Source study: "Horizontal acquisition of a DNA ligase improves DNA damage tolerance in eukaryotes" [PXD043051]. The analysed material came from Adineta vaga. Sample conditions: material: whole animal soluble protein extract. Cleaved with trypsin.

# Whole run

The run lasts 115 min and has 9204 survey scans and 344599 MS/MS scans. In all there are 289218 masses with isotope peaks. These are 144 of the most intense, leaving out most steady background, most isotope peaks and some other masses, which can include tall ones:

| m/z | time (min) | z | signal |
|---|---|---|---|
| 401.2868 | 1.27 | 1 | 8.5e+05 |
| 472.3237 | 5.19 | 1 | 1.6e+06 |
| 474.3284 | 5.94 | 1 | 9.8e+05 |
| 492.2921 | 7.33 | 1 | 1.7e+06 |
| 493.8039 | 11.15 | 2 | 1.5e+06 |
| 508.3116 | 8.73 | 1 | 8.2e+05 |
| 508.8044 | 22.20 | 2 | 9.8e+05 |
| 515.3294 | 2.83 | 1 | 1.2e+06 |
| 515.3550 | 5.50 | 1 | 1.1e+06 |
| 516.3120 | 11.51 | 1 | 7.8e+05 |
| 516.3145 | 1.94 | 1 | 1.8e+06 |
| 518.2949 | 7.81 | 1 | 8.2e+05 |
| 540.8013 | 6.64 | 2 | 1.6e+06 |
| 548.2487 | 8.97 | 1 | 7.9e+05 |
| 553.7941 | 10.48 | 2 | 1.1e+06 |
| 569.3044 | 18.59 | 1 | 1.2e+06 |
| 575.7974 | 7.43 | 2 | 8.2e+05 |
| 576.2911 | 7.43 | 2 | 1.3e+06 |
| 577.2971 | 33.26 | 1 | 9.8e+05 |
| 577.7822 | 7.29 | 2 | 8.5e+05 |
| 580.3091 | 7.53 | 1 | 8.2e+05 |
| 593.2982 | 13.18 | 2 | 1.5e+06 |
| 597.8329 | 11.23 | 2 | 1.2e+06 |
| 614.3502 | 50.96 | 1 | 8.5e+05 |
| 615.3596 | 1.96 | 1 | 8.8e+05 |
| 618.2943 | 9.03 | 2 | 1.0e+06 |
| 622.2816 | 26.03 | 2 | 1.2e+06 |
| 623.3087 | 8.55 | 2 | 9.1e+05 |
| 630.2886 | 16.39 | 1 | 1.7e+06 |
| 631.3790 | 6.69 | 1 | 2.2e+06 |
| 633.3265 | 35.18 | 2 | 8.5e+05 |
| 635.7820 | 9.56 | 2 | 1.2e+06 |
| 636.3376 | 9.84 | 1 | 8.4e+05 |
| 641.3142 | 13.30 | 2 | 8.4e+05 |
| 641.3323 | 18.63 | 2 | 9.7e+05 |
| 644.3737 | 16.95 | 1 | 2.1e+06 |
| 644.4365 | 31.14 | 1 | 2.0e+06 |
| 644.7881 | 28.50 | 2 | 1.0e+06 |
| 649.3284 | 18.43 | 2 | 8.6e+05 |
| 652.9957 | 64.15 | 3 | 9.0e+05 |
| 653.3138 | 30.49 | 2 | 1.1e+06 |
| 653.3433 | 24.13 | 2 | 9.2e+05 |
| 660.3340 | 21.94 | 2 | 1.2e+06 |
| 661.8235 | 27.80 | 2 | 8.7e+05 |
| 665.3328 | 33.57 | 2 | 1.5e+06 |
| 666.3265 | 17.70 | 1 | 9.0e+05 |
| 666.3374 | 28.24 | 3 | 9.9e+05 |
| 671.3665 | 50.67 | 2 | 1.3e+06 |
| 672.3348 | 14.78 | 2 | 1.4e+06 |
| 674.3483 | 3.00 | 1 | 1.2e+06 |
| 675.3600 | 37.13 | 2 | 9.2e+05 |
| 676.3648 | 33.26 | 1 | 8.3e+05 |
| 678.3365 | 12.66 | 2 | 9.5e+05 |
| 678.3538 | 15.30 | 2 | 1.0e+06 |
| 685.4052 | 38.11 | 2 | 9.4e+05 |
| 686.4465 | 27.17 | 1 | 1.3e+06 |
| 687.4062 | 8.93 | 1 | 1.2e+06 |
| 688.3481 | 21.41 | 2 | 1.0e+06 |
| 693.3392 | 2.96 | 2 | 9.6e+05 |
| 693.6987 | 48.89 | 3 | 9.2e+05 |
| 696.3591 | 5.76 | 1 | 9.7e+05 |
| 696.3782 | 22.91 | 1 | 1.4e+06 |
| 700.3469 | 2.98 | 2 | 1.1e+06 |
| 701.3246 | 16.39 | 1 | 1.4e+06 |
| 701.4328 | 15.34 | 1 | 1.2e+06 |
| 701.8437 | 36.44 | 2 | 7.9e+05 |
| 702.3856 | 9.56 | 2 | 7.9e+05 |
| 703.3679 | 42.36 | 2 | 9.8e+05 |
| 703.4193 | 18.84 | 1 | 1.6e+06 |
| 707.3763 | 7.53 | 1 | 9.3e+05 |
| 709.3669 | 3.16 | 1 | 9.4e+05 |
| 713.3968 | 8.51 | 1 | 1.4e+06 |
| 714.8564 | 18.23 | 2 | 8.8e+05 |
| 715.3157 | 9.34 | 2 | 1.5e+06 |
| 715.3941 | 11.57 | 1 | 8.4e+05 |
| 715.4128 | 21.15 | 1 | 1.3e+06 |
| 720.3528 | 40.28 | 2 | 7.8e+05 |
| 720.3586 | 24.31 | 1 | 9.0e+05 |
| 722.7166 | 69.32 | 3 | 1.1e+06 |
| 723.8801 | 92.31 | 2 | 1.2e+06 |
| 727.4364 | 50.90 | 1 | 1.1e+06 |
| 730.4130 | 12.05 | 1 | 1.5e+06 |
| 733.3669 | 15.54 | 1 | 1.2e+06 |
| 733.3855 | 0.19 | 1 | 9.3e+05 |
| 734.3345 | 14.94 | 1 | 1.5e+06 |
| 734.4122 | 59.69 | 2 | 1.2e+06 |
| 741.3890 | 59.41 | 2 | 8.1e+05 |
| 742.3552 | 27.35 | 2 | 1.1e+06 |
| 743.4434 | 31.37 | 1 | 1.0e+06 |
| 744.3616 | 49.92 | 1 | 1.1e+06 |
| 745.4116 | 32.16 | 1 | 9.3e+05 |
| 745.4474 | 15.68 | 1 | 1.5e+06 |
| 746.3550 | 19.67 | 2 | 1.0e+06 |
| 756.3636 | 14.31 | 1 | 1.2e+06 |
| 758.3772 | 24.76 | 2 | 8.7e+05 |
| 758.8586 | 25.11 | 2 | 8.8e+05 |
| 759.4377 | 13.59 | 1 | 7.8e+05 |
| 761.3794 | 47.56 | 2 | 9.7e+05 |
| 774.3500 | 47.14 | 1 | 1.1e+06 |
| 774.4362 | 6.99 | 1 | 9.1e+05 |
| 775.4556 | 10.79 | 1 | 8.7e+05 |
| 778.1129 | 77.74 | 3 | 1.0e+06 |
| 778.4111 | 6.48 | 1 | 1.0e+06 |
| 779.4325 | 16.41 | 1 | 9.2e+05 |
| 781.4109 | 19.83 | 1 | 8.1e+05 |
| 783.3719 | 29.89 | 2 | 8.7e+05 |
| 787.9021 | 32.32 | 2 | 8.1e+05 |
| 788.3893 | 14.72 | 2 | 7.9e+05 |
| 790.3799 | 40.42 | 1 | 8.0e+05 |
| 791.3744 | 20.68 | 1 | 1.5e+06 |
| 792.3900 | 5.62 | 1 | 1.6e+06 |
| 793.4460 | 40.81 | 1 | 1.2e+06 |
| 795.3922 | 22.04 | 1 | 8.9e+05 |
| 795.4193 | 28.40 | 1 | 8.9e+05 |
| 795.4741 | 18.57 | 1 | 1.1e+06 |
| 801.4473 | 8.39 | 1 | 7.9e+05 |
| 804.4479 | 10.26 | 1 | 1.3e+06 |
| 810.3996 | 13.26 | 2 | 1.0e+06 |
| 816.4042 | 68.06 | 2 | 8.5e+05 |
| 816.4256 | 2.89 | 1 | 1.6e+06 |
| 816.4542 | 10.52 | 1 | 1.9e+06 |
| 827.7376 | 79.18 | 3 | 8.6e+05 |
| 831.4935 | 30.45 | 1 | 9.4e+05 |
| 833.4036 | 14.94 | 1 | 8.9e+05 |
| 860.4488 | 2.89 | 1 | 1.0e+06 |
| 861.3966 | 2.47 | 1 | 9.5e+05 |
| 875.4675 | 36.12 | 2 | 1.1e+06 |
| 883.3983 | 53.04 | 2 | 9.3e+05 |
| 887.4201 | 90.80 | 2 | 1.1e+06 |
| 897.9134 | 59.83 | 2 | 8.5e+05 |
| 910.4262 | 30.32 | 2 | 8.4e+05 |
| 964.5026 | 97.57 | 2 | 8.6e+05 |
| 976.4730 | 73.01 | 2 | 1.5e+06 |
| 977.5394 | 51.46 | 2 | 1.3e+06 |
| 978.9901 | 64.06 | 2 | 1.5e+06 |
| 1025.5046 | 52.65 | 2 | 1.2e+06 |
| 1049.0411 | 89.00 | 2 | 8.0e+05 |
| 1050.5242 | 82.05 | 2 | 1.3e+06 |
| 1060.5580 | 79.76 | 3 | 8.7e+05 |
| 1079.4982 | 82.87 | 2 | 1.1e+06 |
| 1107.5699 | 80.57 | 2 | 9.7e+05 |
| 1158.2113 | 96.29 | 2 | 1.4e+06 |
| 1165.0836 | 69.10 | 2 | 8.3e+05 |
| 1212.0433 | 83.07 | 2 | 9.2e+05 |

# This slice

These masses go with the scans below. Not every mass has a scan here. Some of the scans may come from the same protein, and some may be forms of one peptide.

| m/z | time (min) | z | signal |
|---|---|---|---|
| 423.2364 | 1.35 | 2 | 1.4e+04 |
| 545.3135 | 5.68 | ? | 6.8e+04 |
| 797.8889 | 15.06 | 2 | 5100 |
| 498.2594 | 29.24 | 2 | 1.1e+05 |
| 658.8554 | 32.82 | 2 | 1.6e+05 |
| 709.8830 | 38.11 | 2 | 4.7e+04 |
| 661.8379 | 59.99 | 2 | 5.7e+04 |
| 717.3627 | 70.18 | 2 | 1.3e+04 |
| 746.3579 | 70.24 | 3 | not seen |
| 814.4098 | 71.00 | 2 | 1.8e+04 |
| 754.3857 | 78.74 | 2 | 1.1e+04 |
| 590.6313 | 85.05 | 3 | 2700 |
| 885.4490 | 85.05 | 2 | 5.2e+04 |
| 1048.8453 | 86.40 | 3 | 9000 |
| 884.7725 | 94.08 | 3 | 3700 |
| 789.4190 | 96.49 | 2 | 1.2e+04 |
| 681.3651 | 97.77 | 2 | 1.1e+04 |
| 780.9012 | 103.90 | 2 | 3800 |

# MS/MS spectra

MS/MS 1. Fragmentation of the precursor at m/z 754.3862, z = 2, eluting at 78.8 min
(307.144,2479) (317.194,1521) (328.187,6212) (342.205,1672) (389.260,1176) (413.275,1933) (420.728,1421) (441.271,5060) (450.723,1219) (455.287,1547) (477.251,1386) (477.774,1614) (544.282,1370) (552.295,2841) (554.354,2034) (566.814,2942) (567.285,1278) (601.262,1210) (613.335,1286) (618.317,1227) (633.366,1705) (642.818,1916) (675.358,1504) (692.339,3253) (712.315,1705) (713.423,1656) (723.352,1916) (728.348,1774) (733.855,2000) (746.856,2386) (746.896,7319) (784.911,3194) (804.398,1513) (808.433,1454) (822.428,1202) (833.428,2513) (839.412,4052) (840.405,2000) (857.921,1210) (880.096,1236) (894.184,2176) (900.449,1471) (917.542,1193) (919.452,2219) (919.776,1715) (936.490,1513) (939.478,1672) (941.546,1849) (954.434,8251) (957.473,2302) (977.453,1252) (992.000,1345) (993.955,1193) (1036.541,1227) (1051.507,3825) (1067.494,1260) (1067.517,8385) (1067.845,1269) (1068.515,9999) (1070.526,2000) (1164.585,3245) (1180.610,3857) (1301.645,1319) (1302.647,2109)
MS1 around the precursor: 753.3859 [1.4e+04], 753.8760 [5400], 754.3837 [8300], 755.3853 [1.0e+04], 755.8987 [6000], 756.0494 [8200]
Explained peaks:
y2 307.144
b3 328.187
int DII 342.205
a4 413.275
b4 441.271
int DIII 455.287
y4 477.251
b5 554.354
y6 692.339
y7 839.412
y8 954.434
y9 1067.517
y9 M+1 1068.515
y10 1180.610
Leading candidate: VDIIIDFNTGLC(cam)K
Estimated confidence: 90%

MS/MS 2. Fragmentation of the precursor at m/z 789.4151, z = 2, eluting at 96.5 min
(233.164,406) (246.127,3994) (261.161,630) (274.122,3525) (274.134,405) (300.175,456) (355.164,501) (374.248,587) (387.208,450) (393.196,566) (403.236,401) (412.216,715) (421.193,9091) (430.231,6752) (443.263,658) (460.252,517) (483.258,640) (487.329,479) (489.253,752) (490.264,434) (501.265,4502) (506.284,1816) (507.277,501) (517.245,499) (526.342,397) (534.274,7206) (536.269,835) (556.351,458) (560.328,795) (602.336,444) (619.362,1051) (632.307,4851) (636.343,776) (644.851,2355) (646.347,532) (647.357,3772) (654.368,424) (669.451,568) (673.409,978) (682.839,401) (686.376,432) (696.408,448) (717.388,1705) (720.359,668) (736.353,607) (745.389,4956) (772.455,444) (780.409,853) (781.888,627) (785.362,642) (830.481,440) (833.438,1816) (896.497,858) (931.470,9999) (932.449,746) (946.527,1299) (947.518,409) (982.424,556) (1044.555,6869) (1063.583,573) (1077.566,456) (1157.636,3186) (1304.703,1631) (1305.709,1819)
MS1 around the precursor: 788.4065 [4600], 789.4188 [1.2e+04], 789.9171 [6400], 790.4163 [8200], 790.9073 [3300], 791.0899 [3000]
Explained peaks:
int IF-28 233.164
a2 246.127
int IF 261.161
b2 274.122
int APGE 355.164
a3 393.196
y4-18 412.216
b3 421.193
y4 430.231
y5-18 483.258
int IFLL 487.329
y5 501.265
int LLWL 526.342
b4 534.274
a5 619.362
y6 632.307
b5 647.357
y7 745.389
precursor-18^2+ 780.409
b6 833.438
y8 931.470
b7 946.527
y9 1044.555
b8 1077.566
y10 1157.636
y11 1304.703
y11 M+1 1305.709
Leading candidate: C(cam)IFLLWLMAPGEK
Estimated confidence: 99%

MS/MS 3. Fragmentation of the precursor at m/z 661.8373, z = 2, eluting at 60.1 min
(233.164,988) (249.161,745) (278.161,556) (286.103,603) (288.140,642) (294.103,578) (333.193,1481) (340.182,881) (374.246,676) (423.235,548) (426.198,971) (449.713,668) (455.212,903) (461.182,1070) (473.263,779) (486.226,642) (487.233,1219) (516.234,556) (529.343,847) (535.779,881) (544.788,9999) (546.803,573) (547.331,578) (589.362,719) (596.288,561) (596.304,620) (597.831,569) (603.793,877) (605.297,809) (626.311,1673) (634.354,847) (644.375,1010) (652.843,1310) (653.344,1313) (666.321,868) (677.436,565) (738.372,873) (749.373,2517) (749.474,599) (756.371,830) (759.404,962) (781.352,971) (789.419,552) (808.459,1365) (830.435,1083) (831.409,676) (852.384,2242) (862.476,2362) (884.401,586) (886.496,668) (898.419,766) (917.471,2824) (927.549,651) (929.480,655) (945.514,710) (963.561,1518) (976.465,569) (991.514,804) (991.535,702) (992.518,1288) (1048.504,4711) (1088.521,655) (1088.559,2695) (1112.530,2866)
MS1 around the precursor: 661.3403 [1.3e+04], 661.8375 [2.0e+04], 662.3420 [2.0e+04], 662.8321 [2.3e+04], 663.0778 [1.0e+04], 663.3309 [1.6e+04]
Explained peaks: none
Leading candidate: no reliable match
Some peaks fit a peptide that may have been co-isolated: YIMSADDLLQR [z=2] - y4 529.343, y5 644.375, y6 759.404, y7 830.435, y8 917.471, y9 1048.504

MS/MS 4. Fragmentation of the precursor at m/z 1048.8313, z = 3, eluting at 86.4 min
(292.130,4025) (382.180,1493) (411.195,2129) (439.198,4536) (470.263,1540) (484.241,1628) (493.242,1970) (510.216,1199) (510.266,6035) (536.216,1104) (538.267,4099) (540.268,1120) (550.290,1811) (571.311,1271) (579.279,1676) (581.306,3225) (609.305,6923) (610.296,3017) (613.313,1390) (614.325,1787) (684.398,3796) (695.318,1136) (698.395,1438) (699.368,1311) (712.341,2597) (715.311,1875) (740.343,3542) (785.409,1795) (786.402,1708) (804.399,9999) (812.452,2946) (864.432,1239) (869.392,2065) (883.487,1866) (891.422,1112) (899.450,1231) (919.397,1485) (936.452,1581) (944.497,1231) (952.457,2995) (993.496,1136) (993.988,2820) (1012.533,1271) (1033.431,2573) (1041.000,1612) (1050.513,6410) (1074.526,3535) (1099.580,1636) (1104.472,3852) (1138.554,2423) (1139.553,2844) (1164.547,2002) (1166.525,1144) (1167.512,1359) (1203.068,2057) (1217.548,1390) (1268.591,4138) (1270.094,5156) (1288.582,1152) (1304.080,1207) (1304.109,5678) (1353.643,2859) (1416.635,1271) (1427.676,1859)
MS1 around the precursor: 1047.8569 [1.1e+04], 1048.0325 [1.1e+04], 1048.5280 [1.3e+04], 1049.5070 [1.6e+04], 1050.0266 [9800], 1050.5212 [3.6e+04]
Explained peaks:
b3 292.130
int YAF 382.180
b4 439.198
b5 538.267
y10^2+ 550.290
a6 581.306
b6 609.305
y5 613.313
y11^2+ 614.325
y13^2+ 699.368
b7 740.343
y7 785.409
y16^2+ 864.432
b8 869.392
y8 899.450
y9 1012.533
y19^2+ 1074.526
y10 1099.580
y20^2+ 1138.554
y21^2+ 1203.068
y22^2+ 1268.591
b11 1288.582
y23^2+ 1304.109
y24^2+ 1353.643
Leading candidate: GYAFVAMEQYQEAQMAVQSLNATPFHGR
Estimated confidence: 99%

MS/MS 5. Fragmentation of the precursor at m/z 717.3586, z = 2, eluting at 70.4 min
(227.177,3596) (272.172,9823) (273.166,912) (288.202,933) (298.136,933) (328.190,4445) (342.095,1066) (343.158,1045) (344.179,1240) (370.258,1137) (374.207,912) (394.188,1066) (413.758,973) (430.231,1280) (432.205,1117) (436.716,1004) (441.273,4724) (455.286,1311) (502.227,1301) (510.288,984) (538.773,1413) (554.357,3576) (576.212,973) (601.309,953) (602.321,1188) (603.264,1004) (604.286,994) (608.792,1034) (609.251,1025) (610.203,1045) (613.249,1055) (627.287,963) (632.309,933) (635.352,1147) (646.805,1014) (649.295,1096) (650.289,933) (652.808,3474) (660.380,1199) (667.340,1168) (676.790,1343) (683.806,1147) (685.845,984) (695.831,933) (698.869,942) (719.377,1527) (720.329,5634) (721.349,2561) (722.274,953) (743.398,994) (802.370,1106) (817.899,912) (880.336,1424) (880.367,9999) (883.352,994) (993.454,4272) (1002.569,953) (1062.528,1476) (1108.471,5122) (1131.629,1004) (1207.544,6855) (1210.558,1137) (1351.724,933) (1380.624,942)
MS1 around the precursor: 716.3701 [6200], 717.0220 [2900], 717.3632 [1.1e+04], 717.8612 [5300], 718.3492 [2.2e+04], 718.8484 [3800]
Explained peaks:
b2 227.177
y2 272.172
int IVD 328.190
b4 441.273
y4 502.227
b5 554.357
y10^2+ 604.286
y5 649.295
y6 720.329
y7 880.367
y8 993.454
y9 1108.471
y10 1207.544
Leading candidate: IIVDIC(cam)AFDDPR
Estimated confidence: 99%

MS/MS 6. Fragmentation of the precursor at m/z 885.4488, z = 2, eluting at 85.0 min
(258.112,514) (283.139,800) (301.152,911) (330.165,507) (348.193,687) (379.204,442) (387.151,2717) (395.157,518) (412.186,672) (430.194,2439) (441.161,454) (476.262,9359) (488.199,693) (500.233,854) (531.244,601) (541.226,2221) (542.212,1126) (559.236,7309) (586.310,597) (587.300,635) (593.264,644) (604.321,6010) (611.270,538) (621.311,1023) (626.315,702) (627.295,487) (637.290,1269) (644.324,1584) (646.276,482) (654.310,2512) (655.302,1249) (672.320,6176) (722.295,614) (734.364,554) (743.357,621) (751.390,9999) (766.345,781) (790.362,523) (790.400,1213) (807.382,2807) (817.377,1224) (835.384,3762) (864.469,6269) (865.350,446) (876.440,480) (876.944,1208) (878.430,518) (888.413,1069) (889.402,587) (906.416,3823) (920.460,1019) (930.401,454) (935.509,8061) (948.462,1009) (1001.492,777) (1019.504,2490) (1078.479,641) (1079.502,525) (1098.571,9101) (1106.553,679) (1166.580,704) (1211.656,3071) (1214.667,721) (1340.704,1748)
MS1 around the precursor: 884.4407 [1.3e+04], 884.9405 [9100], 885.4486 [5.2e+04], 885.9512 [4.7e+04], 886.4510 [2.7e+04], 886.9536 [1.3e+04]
Explained peaks:
b3-18 283.139
b3 301.152
int IYA 348.193
y3 379.204
int QEE 387.151
b4-18 412.186
b4 430.194
y4 476.262
int TQEE 488.199
int QEEI 500.233
a5 531.244
b5-18 541.226
b5-17 542.212
b5 559.236
y5-17 587.300
y5 604.321
a6 644.324
b6-18 654.310
b6-17 655.302
b6 672.320
y6-17 734.364
y6 751.390
y13-18^2+ 790.400
b7-18 817.377
b7 835.384
y7 864.469
precursor-18^2+ 876.440
precursor-17^2+ 876.944
a8 878.430
b8-18 888.413
b8-17 889.402
b8 906.416
y8 935.509
b9-18 1001.492
b9 1019.504
y9 1098.571
b10 1166.580
y10 1211.656
y11 1340.704
Leading candidate: ATQEEIYALFQPFGR
Estimated confidence: 99%

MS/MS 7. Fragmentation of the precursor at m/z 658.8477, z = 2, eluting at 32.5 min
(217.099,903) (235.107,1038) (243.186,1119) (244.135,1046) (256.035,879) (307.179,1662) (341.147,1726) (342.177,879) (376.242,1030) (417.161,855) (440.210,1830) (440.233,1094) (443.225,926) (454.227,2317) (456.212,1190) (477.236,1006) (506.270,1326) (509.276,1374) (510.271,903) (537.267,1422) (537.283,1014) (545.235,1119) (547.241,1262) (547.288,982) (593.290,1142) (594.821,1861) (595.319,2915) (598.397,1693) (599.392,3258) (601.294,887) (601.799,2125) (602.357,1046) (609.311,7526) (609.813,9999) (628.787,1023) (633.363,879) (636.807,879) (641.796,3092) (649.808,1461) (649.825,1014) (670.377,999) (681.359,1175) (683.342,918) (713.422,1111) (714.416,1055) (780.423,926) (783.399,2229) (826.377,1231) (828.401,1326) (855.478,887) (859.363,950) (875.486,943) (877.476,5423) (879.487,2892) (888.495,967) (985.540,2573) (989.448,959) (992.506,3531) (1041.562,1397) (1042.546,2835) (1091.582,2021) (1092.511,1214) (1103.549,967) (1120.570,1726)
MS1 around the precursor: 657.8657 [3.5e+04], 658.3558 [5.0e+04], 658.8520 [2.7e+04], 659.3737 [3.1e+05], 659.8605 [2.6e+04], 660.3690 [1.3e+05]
Explained peaks:
b3-18 307.179
int PQD 341.147
b4 440.210
y4 509.276
b5 537.267
y11^2+ 609.311
y11^2+ M+1 609.813
y6 681.359
y7 780.423
y8 877.476
y9 992.506
y10-17 1103.549
y10 1120.570
Leading candidate: VPQDPVTAAQYK
Estimated confidence: 99%

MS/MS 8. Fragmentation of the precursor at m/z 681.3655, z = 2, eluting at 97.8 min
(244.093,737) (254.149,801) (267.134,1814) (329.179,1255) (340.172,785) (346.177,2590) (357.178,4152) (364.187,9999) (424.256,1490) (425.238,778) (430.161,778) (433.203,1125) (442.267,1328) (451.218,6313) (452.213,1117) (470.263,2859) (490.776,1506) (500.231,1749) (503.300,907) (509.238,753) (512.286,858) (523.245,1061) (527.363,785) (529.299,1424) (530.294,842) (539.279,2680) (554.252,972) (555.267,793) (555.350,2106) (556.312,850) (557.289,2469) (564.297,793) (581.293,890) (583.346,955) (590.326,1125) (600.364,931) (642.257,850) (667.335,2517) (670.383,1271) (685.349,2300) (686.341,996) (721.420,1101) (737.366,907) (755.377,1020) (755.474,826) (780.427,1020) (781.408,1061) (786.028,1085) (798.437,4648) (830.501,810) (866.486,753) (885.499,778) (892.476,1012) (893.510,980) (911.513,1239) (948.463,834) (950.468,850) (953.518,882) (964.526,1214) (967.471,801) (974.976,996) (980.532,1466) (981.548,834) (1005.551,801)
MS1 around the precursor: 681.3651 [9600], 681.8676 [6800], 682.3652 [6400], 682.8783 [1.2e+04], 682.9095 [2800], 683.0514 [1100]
Explained peaks:
b2 244.093
y2 267.134
a3 329.179
y3-18 346.177
b3 357.178
y3 364.187
y4-18 433.203
a4 442.267
y4 451.218
b4 470.263
a5 529.299
b5-18 539.279
b5 557.289
y5 564.297
b6-18 667.335
b6 685.349
b7-18 780.427
b7-17 781.408
b7 798.437
y8 892.476
b8-18 893.510
b8 911.513
b9-18 980.532
y9 1005.551
Leading candidate: NELLSQLLSPFT
Estimated confidence: 99%

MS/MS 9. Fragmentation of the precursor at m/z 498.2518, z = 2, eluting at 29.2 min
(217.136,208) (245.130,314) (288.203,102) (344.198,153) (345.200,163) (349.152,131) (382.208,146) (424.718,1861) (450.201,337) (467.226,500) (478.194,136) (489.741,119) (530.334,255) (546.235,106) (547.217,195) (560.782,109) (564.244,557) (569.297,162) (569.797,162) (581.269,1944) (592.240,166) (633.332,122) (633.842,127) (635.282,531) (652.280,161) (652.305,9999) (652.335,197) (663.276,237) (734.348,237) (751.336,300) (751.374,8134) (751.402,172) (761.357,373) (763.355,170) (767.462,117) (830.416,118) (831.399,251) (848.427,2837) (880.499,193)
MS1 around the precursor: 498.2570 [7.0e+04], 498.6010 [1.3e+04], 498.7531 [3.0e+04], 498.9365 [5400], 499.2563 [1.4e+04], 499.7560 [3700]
Explained peaks:
a2 217.136
b2 245.130
b3 344.198
y7^2+ 424.718
int AQYD 478.194
precursor-17^2+ 489.741
y4-17 564.244
y4 581.269
y5-17 635.282
y5 652.305
y6-17 734.348
y6 751.374
y7-18 830.416
y7-17 831.399
y7 848.427
Leading candidate: FPVAQYDR
Estimated confidence: 99%

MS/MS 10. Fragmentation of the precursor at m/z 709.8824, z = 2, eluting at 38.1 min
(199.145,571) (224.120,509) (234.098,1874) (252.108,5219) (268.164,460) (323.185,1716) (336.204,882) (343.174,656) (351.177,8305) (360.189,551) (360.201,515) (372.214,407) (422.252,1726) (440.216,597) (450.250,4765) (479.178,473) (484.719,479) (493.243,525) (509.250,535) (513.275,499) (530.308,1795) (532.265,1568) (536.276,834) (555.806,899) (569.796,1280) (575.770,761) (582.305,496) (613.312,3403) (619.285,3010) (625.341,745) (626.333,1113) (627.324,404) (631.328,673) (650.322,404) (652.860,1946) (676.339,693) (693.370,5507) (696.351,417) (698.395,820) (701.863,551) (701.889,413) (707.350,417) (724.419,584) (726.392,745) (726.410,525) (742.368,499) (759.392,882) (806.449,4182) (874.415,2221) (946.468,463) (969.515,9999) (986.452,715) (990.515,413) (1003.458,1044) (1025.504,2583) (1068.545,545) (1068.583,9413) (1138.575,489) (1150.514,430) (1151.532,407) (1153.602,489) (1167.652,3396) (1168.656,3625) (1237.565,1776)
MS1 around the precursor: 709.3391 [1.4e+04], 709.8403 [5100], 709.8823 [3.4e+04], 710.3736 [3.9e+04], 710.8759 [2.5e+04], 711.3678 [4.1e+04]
Explained peaks:
int VV 199.145
b3-18 234.098
b3 252.108
a4 323.185
int HVV 336.204
y3-17 343.174
b4 351.177
y3 360.201
a5 422.252
int YIY 440.216
b5 450.250
y5-17 513.275
y5 530.308
b6 613.312
y11^2+ 652.860
y6-17 676.339
y6 693.370
a7 698.395
b7 726.392
y7 806.449
b9 946.468
y8 969.515
y9 1068.583
y10 1167.652
y10 M+1 1168.656
Leading candidate: GGHVVYIYGIGQR
Estimated confidence: 99%

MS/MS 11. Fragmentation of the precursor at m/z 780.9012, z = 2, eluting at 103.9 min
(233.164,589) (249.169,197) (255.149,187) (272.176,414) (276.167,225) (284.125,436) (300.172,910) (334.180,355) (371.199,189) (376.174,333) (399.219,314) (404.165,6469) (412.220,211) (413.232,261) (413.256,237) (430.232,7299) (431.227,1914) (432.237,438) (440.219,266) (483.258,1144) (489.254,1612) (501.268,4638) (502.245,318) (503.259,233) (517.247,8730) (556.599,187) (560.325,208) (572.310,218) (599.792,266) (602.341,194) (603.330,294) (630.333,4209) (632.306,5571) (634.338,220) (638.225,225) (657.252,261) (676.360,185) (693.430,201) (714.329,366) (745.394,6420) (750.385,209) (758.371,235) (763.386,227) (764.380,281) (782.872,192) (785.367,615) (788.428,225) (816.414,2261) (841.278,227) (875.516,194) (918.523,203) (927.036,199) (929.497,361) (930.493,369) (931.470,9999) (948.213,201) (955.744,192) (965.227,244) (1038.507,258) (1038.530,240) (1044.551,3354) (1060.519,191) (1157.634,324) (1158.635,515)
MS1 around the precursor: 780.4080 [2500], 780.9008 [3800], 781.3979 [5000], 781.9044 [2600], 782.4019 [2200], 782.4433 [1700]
Relative to scan 2, the neutral mass is about 17.03 Da lighter. The peaks in common include scan 2's y4, y5, y6, y7, y8, y9 and y10. Moved by the same mass: scan 2's b3 to 404.165, b4 to 517.247, b5 to 630.333, b6 to 816.414, b7 to 929.497.
Explained peaks:
int LW-28 272.176
int PGE 284.125
int LW 300.172
a3 376.174
b3 404.165
y4-18 412.220
int LLW 413.256
y4 430.232
y5-18 483.258
a4 489.254
y5 501.268
int WLMA 502.245
b4 517.247
int FLLW 560.325
a5 602.341
b5 630.333
y6 632.306
y7 745.394
b6 816.414
b7 929.497
b7 M+1 930.493
y8 931.470
y9 1044.551
y10 1157.634
Leading candidate: C(pyrocam)IFLLWLMAPGEK
Estimated confidence: 70%

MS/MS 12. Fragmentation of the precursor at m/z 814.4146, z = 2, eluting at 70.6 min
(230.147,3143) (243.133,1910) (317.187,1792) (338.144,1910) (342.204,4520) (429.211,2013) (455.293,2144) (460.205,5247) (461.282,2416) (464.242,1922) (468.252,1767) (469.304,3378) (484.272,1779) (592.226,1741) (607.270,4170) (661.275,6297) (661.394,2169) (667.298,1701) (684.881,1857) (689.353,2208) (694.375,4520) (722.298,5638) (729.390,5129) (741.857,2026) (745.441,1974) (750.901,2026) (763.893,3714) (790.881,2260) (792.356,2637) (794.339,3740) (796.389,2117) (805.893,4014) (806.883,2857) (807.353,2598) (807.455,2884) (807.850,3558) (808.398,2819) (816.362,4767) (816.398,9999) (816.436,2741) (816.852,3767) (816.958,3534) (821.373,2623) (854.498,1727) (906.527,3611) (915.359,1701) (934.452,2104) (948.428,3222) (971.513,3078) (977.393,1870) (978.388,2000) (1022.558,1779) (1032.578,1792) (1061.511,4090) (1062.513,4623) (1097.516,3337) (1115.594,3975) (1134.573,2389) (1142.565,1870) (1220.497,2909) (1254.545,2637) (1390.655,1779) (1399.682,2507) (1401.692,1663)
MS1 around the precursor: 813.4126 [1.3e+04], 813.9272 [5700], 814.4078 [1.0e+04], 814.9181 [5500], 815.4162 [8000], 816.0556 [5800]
Explained peaks:
b2 230.147
a3 317.187
b4 460.205
b5 607.270
y6 694.375
b6 722.298
y13^2+ 763.893
precursor-17^2+ 805.893
y7 807.455
b7 821.373
y8 906.527
b8 934.452
b9 1097.516
Leading candidate: TKDDFDVLYAALEK
Estimated confidence: 99%

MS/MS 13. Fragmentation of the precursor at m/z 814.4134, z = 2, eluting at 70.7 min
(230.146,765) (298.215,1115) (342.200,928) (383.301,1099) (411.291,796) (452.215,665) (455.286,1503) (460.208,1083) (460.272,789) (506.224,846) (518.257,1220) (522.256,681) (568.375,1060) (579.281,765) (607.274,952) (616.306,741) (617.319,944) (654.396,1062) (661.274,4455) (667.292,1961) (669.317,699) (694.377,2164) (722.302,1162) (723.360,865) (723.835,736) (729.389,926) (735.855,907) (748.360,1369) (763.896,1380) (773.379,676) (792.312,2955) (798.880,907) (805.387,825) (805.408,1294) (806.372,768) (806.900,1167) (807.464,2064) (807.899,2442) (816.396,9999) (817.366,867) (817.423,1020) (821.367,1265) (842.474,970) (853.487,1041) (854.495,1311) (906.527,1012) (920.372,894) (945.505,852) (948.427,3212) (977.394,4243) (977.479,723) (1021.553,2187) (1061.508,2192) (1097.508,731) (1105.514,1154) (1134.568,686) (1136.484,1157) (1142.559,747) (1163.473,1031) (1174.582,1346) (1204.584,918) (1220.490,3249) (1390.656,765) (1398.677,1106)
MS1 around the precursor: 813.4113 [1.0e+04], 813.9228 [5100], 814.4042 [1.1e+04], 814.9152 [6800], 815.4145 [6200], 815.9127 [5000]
Same precursor as scan 12 and at about the same time. Recurring here: that scan's b5, b6, b7, b9, y6, y7, y8 and y13^2+.
Explained peaks:
b2 230.146
b4 460.208
y4 460.272
a5 579.281
b5 607.274
y6 694.377
b6 722.302
y13^2+ 763.896
precursor-18^2+ 805.408
y7 807.464
b7 821.367
y8 906.527
y9 1021.553
b9 1097.508
y12 1398.677
Leading candidate: TKDDFDVLYAALEK
Estimated confidence: 99%

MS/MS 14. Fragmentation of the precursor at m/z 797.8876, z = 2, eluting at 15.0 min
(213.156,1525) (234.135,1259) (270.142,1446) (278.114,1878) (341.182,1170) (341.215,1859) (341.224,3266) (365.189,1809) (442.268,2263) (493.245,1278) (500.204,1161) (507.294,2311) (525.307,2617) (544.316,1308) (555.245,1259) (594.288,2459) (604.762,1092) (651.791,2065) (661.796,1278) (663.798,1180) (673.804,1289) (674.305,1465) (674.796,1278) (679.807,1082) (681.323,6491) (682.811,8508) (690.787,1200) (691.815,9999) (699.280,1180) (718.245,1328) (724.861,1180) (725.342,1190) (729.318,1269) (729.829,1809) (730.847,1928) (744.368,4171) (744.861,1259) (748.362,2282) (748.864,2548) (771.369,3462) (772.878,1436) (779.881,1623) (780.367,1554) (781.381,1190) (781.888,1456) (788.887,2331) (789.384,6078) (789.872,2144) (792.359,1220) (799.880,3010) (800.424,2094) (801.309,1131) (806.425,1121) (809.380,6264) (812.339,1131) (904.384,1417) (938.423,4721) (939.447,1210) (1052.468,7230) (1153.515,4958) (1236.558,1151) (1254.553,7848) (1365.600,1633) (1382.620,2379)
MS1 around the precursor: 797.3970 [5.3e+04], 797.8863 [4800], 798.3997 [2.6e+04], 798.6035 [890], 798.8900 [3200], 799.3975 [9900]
Explained peaks:
b2 213.156
b3 341.215
y3 365.189
b4 442.268
y4 493.245
b5-18 525.307
y5 594.288
y6 681.323
y12-18^2+ 682.811
y12^2+ 691.815
y13^2+ 748.362
y13^2+ M+1 748.864
precursor-18^2+ 788.887
precursor-17^2+ 789.384
y7-17 792.359
y7 809.380
y8 938.423
y9 1052.468
y10 1153.515
y11-18 1236.558
y11 1254.553
y12-17 1365.600
y12 1382.620
Leading candidate: VIQTTNEQSTQMSK
Estimated confidence: 99%

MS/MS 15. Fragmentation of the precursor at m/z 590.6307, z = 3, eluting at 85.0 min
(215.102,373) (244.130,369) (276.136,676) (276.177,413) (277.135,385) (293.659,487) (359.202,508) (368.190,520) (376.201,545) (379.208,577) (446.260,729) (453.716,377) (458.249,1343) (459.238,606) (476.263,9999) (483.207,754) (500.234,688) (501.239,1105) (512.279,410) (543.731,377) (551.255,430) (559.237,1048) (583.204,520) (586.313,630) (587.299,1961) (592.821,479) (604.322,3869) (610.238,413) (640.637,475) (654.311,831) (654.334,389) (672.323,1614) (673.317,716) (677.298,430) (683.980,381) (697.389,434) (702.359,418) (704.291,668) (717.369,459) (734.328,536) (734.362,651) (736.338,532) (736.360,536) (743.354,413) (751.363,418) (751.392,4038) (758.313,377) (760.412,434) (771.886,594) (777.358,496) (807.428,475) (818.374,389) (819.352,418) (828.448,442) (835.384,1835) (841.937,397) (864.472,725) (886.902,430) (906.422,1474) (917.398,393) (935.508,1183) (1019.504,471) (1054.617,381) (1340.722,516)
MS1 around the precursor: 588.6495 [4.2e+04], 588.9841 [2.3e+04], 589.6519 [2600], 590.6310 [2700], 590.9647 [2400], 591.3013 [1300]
Same neutral mass as scan 6, in a different charge state and at about the same time. Recurring here: scan 6's b9, y3, y4, y5, y6, y7, y8 and y11.
Explained peaks:
int FQ 276.136
y6^2+ 376.201
y3 379.208
y4-18 458.249
y4-17 459.238
y4 476.263
int QEEI 500.234
b5 559.237
y5-17 587.299
y5 604.322
b6-18 654.311
b6 672.323
y6-17 734.362
y6 751.392
b7 835.384
y7 864.472
b8 906.422
y8 935.508
b9 1019.504
y11 1340.722
Leading candidate: ATQEEIYALFQPFGR
Estimated confidence: 99%

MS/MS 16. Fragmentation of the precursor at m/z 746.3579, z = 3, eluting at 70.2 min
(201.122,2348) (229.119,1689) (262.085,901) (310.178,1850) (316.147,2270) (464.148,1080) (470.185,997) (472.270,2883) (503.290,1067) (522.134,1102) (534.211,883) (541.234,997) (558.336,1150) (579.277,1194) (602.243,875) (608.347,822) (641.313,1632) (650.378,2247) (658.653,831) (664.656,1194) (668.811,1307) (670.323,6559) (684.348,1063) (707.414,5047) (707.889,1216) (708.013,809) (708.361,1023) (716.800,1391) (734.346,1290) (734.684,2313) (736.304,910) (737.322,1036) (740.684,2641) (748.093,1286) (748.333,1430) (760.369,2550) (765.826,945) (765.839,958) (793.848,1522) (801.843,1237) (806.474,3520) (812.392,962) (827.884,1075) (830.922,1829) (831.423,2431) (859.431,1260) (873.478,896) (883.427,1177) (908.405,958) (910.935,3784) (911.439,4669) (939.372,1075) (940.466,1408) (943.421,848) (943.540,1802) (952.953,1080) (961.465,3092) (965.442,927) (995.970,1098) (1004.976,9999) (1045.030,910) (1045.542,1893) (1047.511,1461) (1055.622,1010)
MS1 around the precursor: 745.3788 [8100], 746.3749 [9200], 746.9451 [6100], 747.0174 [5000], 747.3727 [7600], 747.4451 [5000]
Explained peaks:
a2 201.122
b2 229.119
int TC(cam) 262.085
y2 310.178
b3 316.147
int STC(cam)D 464.148
y8^2+ 472.270
int C(cam)DMD 522.134
y5 608.347
y16^3+ 641.313
y11^2+ 650.378
y17^3+ 670.323
y6 707.414
y12^2+ 707.889
y18^3+ 708.013
precursor-17^3+ 740.684
b13^2+ 765.826
y7 806.474
y14^2+ 830.922
y14^2+ M+1 831.423
y15^2+ 910.935
y15^2+ M+1 911.439
y8 943.540
y16-17^2+ 952.953
y16^2+ 961.465
y17-18^2+ 995.970
y17^2+ 1004.976
Leading candidate: DLSTC(cam)DMDKVEHVVNAIYK
Estimated confidence: 99%

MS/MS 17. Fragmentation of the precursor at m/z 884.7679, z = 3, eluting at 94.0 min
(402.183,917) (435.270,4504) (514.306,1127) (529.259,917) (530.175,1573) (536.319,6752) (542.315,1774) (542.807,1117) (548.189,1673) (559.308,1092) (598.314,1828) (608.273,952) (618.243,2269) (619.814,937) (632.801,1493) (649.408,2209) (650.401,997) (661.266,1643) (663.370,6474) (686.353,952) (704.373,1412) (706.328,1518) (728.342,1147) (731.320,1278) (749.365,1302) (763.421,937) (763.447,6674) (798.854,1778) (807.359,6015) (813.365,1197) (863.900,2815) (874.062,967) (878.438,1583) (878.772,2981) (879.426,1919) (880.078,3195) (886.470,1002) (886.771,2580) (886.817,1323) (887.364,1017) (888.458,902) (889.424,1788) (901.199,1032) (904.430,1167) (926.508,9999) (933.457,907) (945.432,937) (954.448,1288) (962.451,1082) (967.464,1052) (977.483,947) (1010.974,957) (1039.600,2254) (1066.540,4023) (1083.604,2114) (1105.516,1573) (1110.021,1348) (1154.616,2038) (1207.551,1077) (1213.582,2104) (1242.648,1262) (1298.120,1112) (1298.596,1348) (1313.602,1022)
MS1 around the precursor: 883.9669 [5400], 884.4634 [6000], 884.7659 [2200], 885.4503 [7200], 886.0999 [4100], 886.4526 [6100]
Explained peaks: none
Leading candidate: no confident match

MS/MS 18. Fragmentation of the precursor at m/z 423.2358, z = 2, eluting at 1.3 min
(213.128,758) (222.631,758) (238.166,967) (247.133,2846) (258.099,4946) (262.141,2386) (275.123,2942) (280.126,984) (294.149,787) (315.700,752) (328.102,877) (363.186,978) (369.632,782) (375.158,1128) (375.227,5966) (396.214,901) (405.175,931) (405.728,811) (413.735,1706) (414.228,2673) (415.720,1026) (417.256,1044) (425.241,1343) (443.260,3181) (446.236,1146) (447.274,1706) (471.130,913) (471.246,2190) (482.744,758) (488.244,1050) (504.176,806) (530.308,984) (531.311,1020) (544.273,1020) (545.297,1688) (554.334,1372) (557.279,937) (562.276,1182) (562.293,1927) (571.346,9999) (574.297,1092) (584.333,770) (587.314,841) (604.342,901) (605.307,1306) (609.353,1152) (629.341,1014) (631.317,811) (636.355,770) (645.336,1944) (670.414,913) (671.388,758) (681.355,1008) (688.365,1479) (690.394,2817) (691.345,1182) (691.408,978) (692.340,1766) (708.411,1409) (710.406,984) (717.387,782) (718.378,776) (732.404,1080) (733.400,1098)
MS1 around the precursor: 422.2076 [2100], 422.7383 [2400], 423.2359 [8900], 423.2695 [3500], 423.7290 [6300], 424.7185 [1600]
Explained peaks:
a2 247.133
y2 262.141
b2 275.123
y3 375.227
precursor-18^2+ 414.228
int PVID 425.241
int HPVI 447.274
b4 471.246
y5 571.346
b5 584.333
b6-18 681.355
y6-18 690.394
y6 708.411
Leading candidate: HHPVIDK
Estimated confidence: 60%

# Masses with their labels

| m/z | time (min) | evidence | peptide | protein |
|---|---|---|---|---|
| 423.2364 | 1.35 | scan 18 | HHPVIDK (uncertain) | Receptor expression-enhancing protein (A0A813PJM3), if the peptide is right |
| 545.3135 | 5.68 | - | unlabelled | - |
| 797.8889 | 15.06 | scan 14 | VIQTTNEQSTQMSK | Ubiquitin-like domain-containing protein (A0A814X670) |
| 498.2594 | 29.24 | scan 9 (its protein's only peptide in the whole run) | FPVAQYDR | Peptidase S53 domain-containing protein (A0A815BDW9) (rests on one peptide) |
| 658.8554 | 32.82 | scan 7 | VPQDPVTAAQYK | a variant or close relative of Ubiquitin-like domain-containing protein (A0A814X670) |
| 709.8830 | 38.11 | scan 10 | GGHVVYIYGIGQR | RRM domain-containing protein (A0A815FDY2) |
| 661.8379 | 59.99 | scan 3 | unlabelled | - |
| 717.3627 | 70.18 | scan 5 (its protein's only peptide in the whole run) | IIVDIC(cam)AFDDPR | Carotenoid oxygenase (A0A818QQJ9) (rests on one peptide) |
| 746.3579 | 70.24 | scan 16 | DLSTC(cam)DMDKVEHVVNAIYK | EF-hand domain-containing protein (A0A815C8E0) |
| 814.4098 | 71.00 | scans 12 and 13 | TKDDFDVLYAALEK | Ubiquitin-like domain-containing protein (A0A814X670) |
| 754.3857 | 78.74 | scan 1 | VDIIIDFNTGLC(cam)K | RRM domain-containing protein (A0A815FDY2) |
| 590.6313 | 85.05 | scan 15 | ATQEEIYALFQPFGR | RRM domain-containing protein (A0A815FDY2) |
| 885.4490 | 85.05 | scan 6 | ATQEEIYALFQPFGR | RRM domain-containing protein (A0A815FDY2) |
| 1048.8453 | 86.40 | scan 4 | GYAFVAMEQYQEAQMAVQSLNATPFHGR | RRM domain-containing protein (A0A815FDY2) |
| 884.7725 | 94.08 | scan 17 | unlabelled | - |
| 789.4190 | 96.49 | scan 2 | C(cam)IFLLWLMAPGEK | Receptor expression-enhancing protein (A0A813PJM3) |
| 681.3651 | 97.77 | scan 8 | NELLSQLLSPFT | EF-hand domain-containing protein (A0A815C8E0) |
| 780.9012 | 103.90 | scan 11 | C(pyrocam)IFLLWLMAPGEK (uncertain) | Receptor expression-enhancing protein (A0A813PJM3), if the peptide is right |

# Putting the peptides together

- Scans 1, 4, 6, 10 and 15: 4 peptides of RRM domain-containing protein (EDS130_LOCUS31885, A0A815FDY2, Adineta ricciae). These scans cover residues 202-229 and 233-273 of its 299 residues.
- Scans 7, 12, 13 and 14: 3 peptides of Ubiquitin-like domain-containing protein (JYZ213_LOCUS27437, A0A814X670, Adineta steineri) or of its close relatives.
- Scans 8 and 16: 2 peptides of EF-hand domain-containing protein (JYZ213_LOCUS31274, A0A815C8E0, Adineta steineri). These scans cover residues 74-92 and 222-233 of its 233 residues.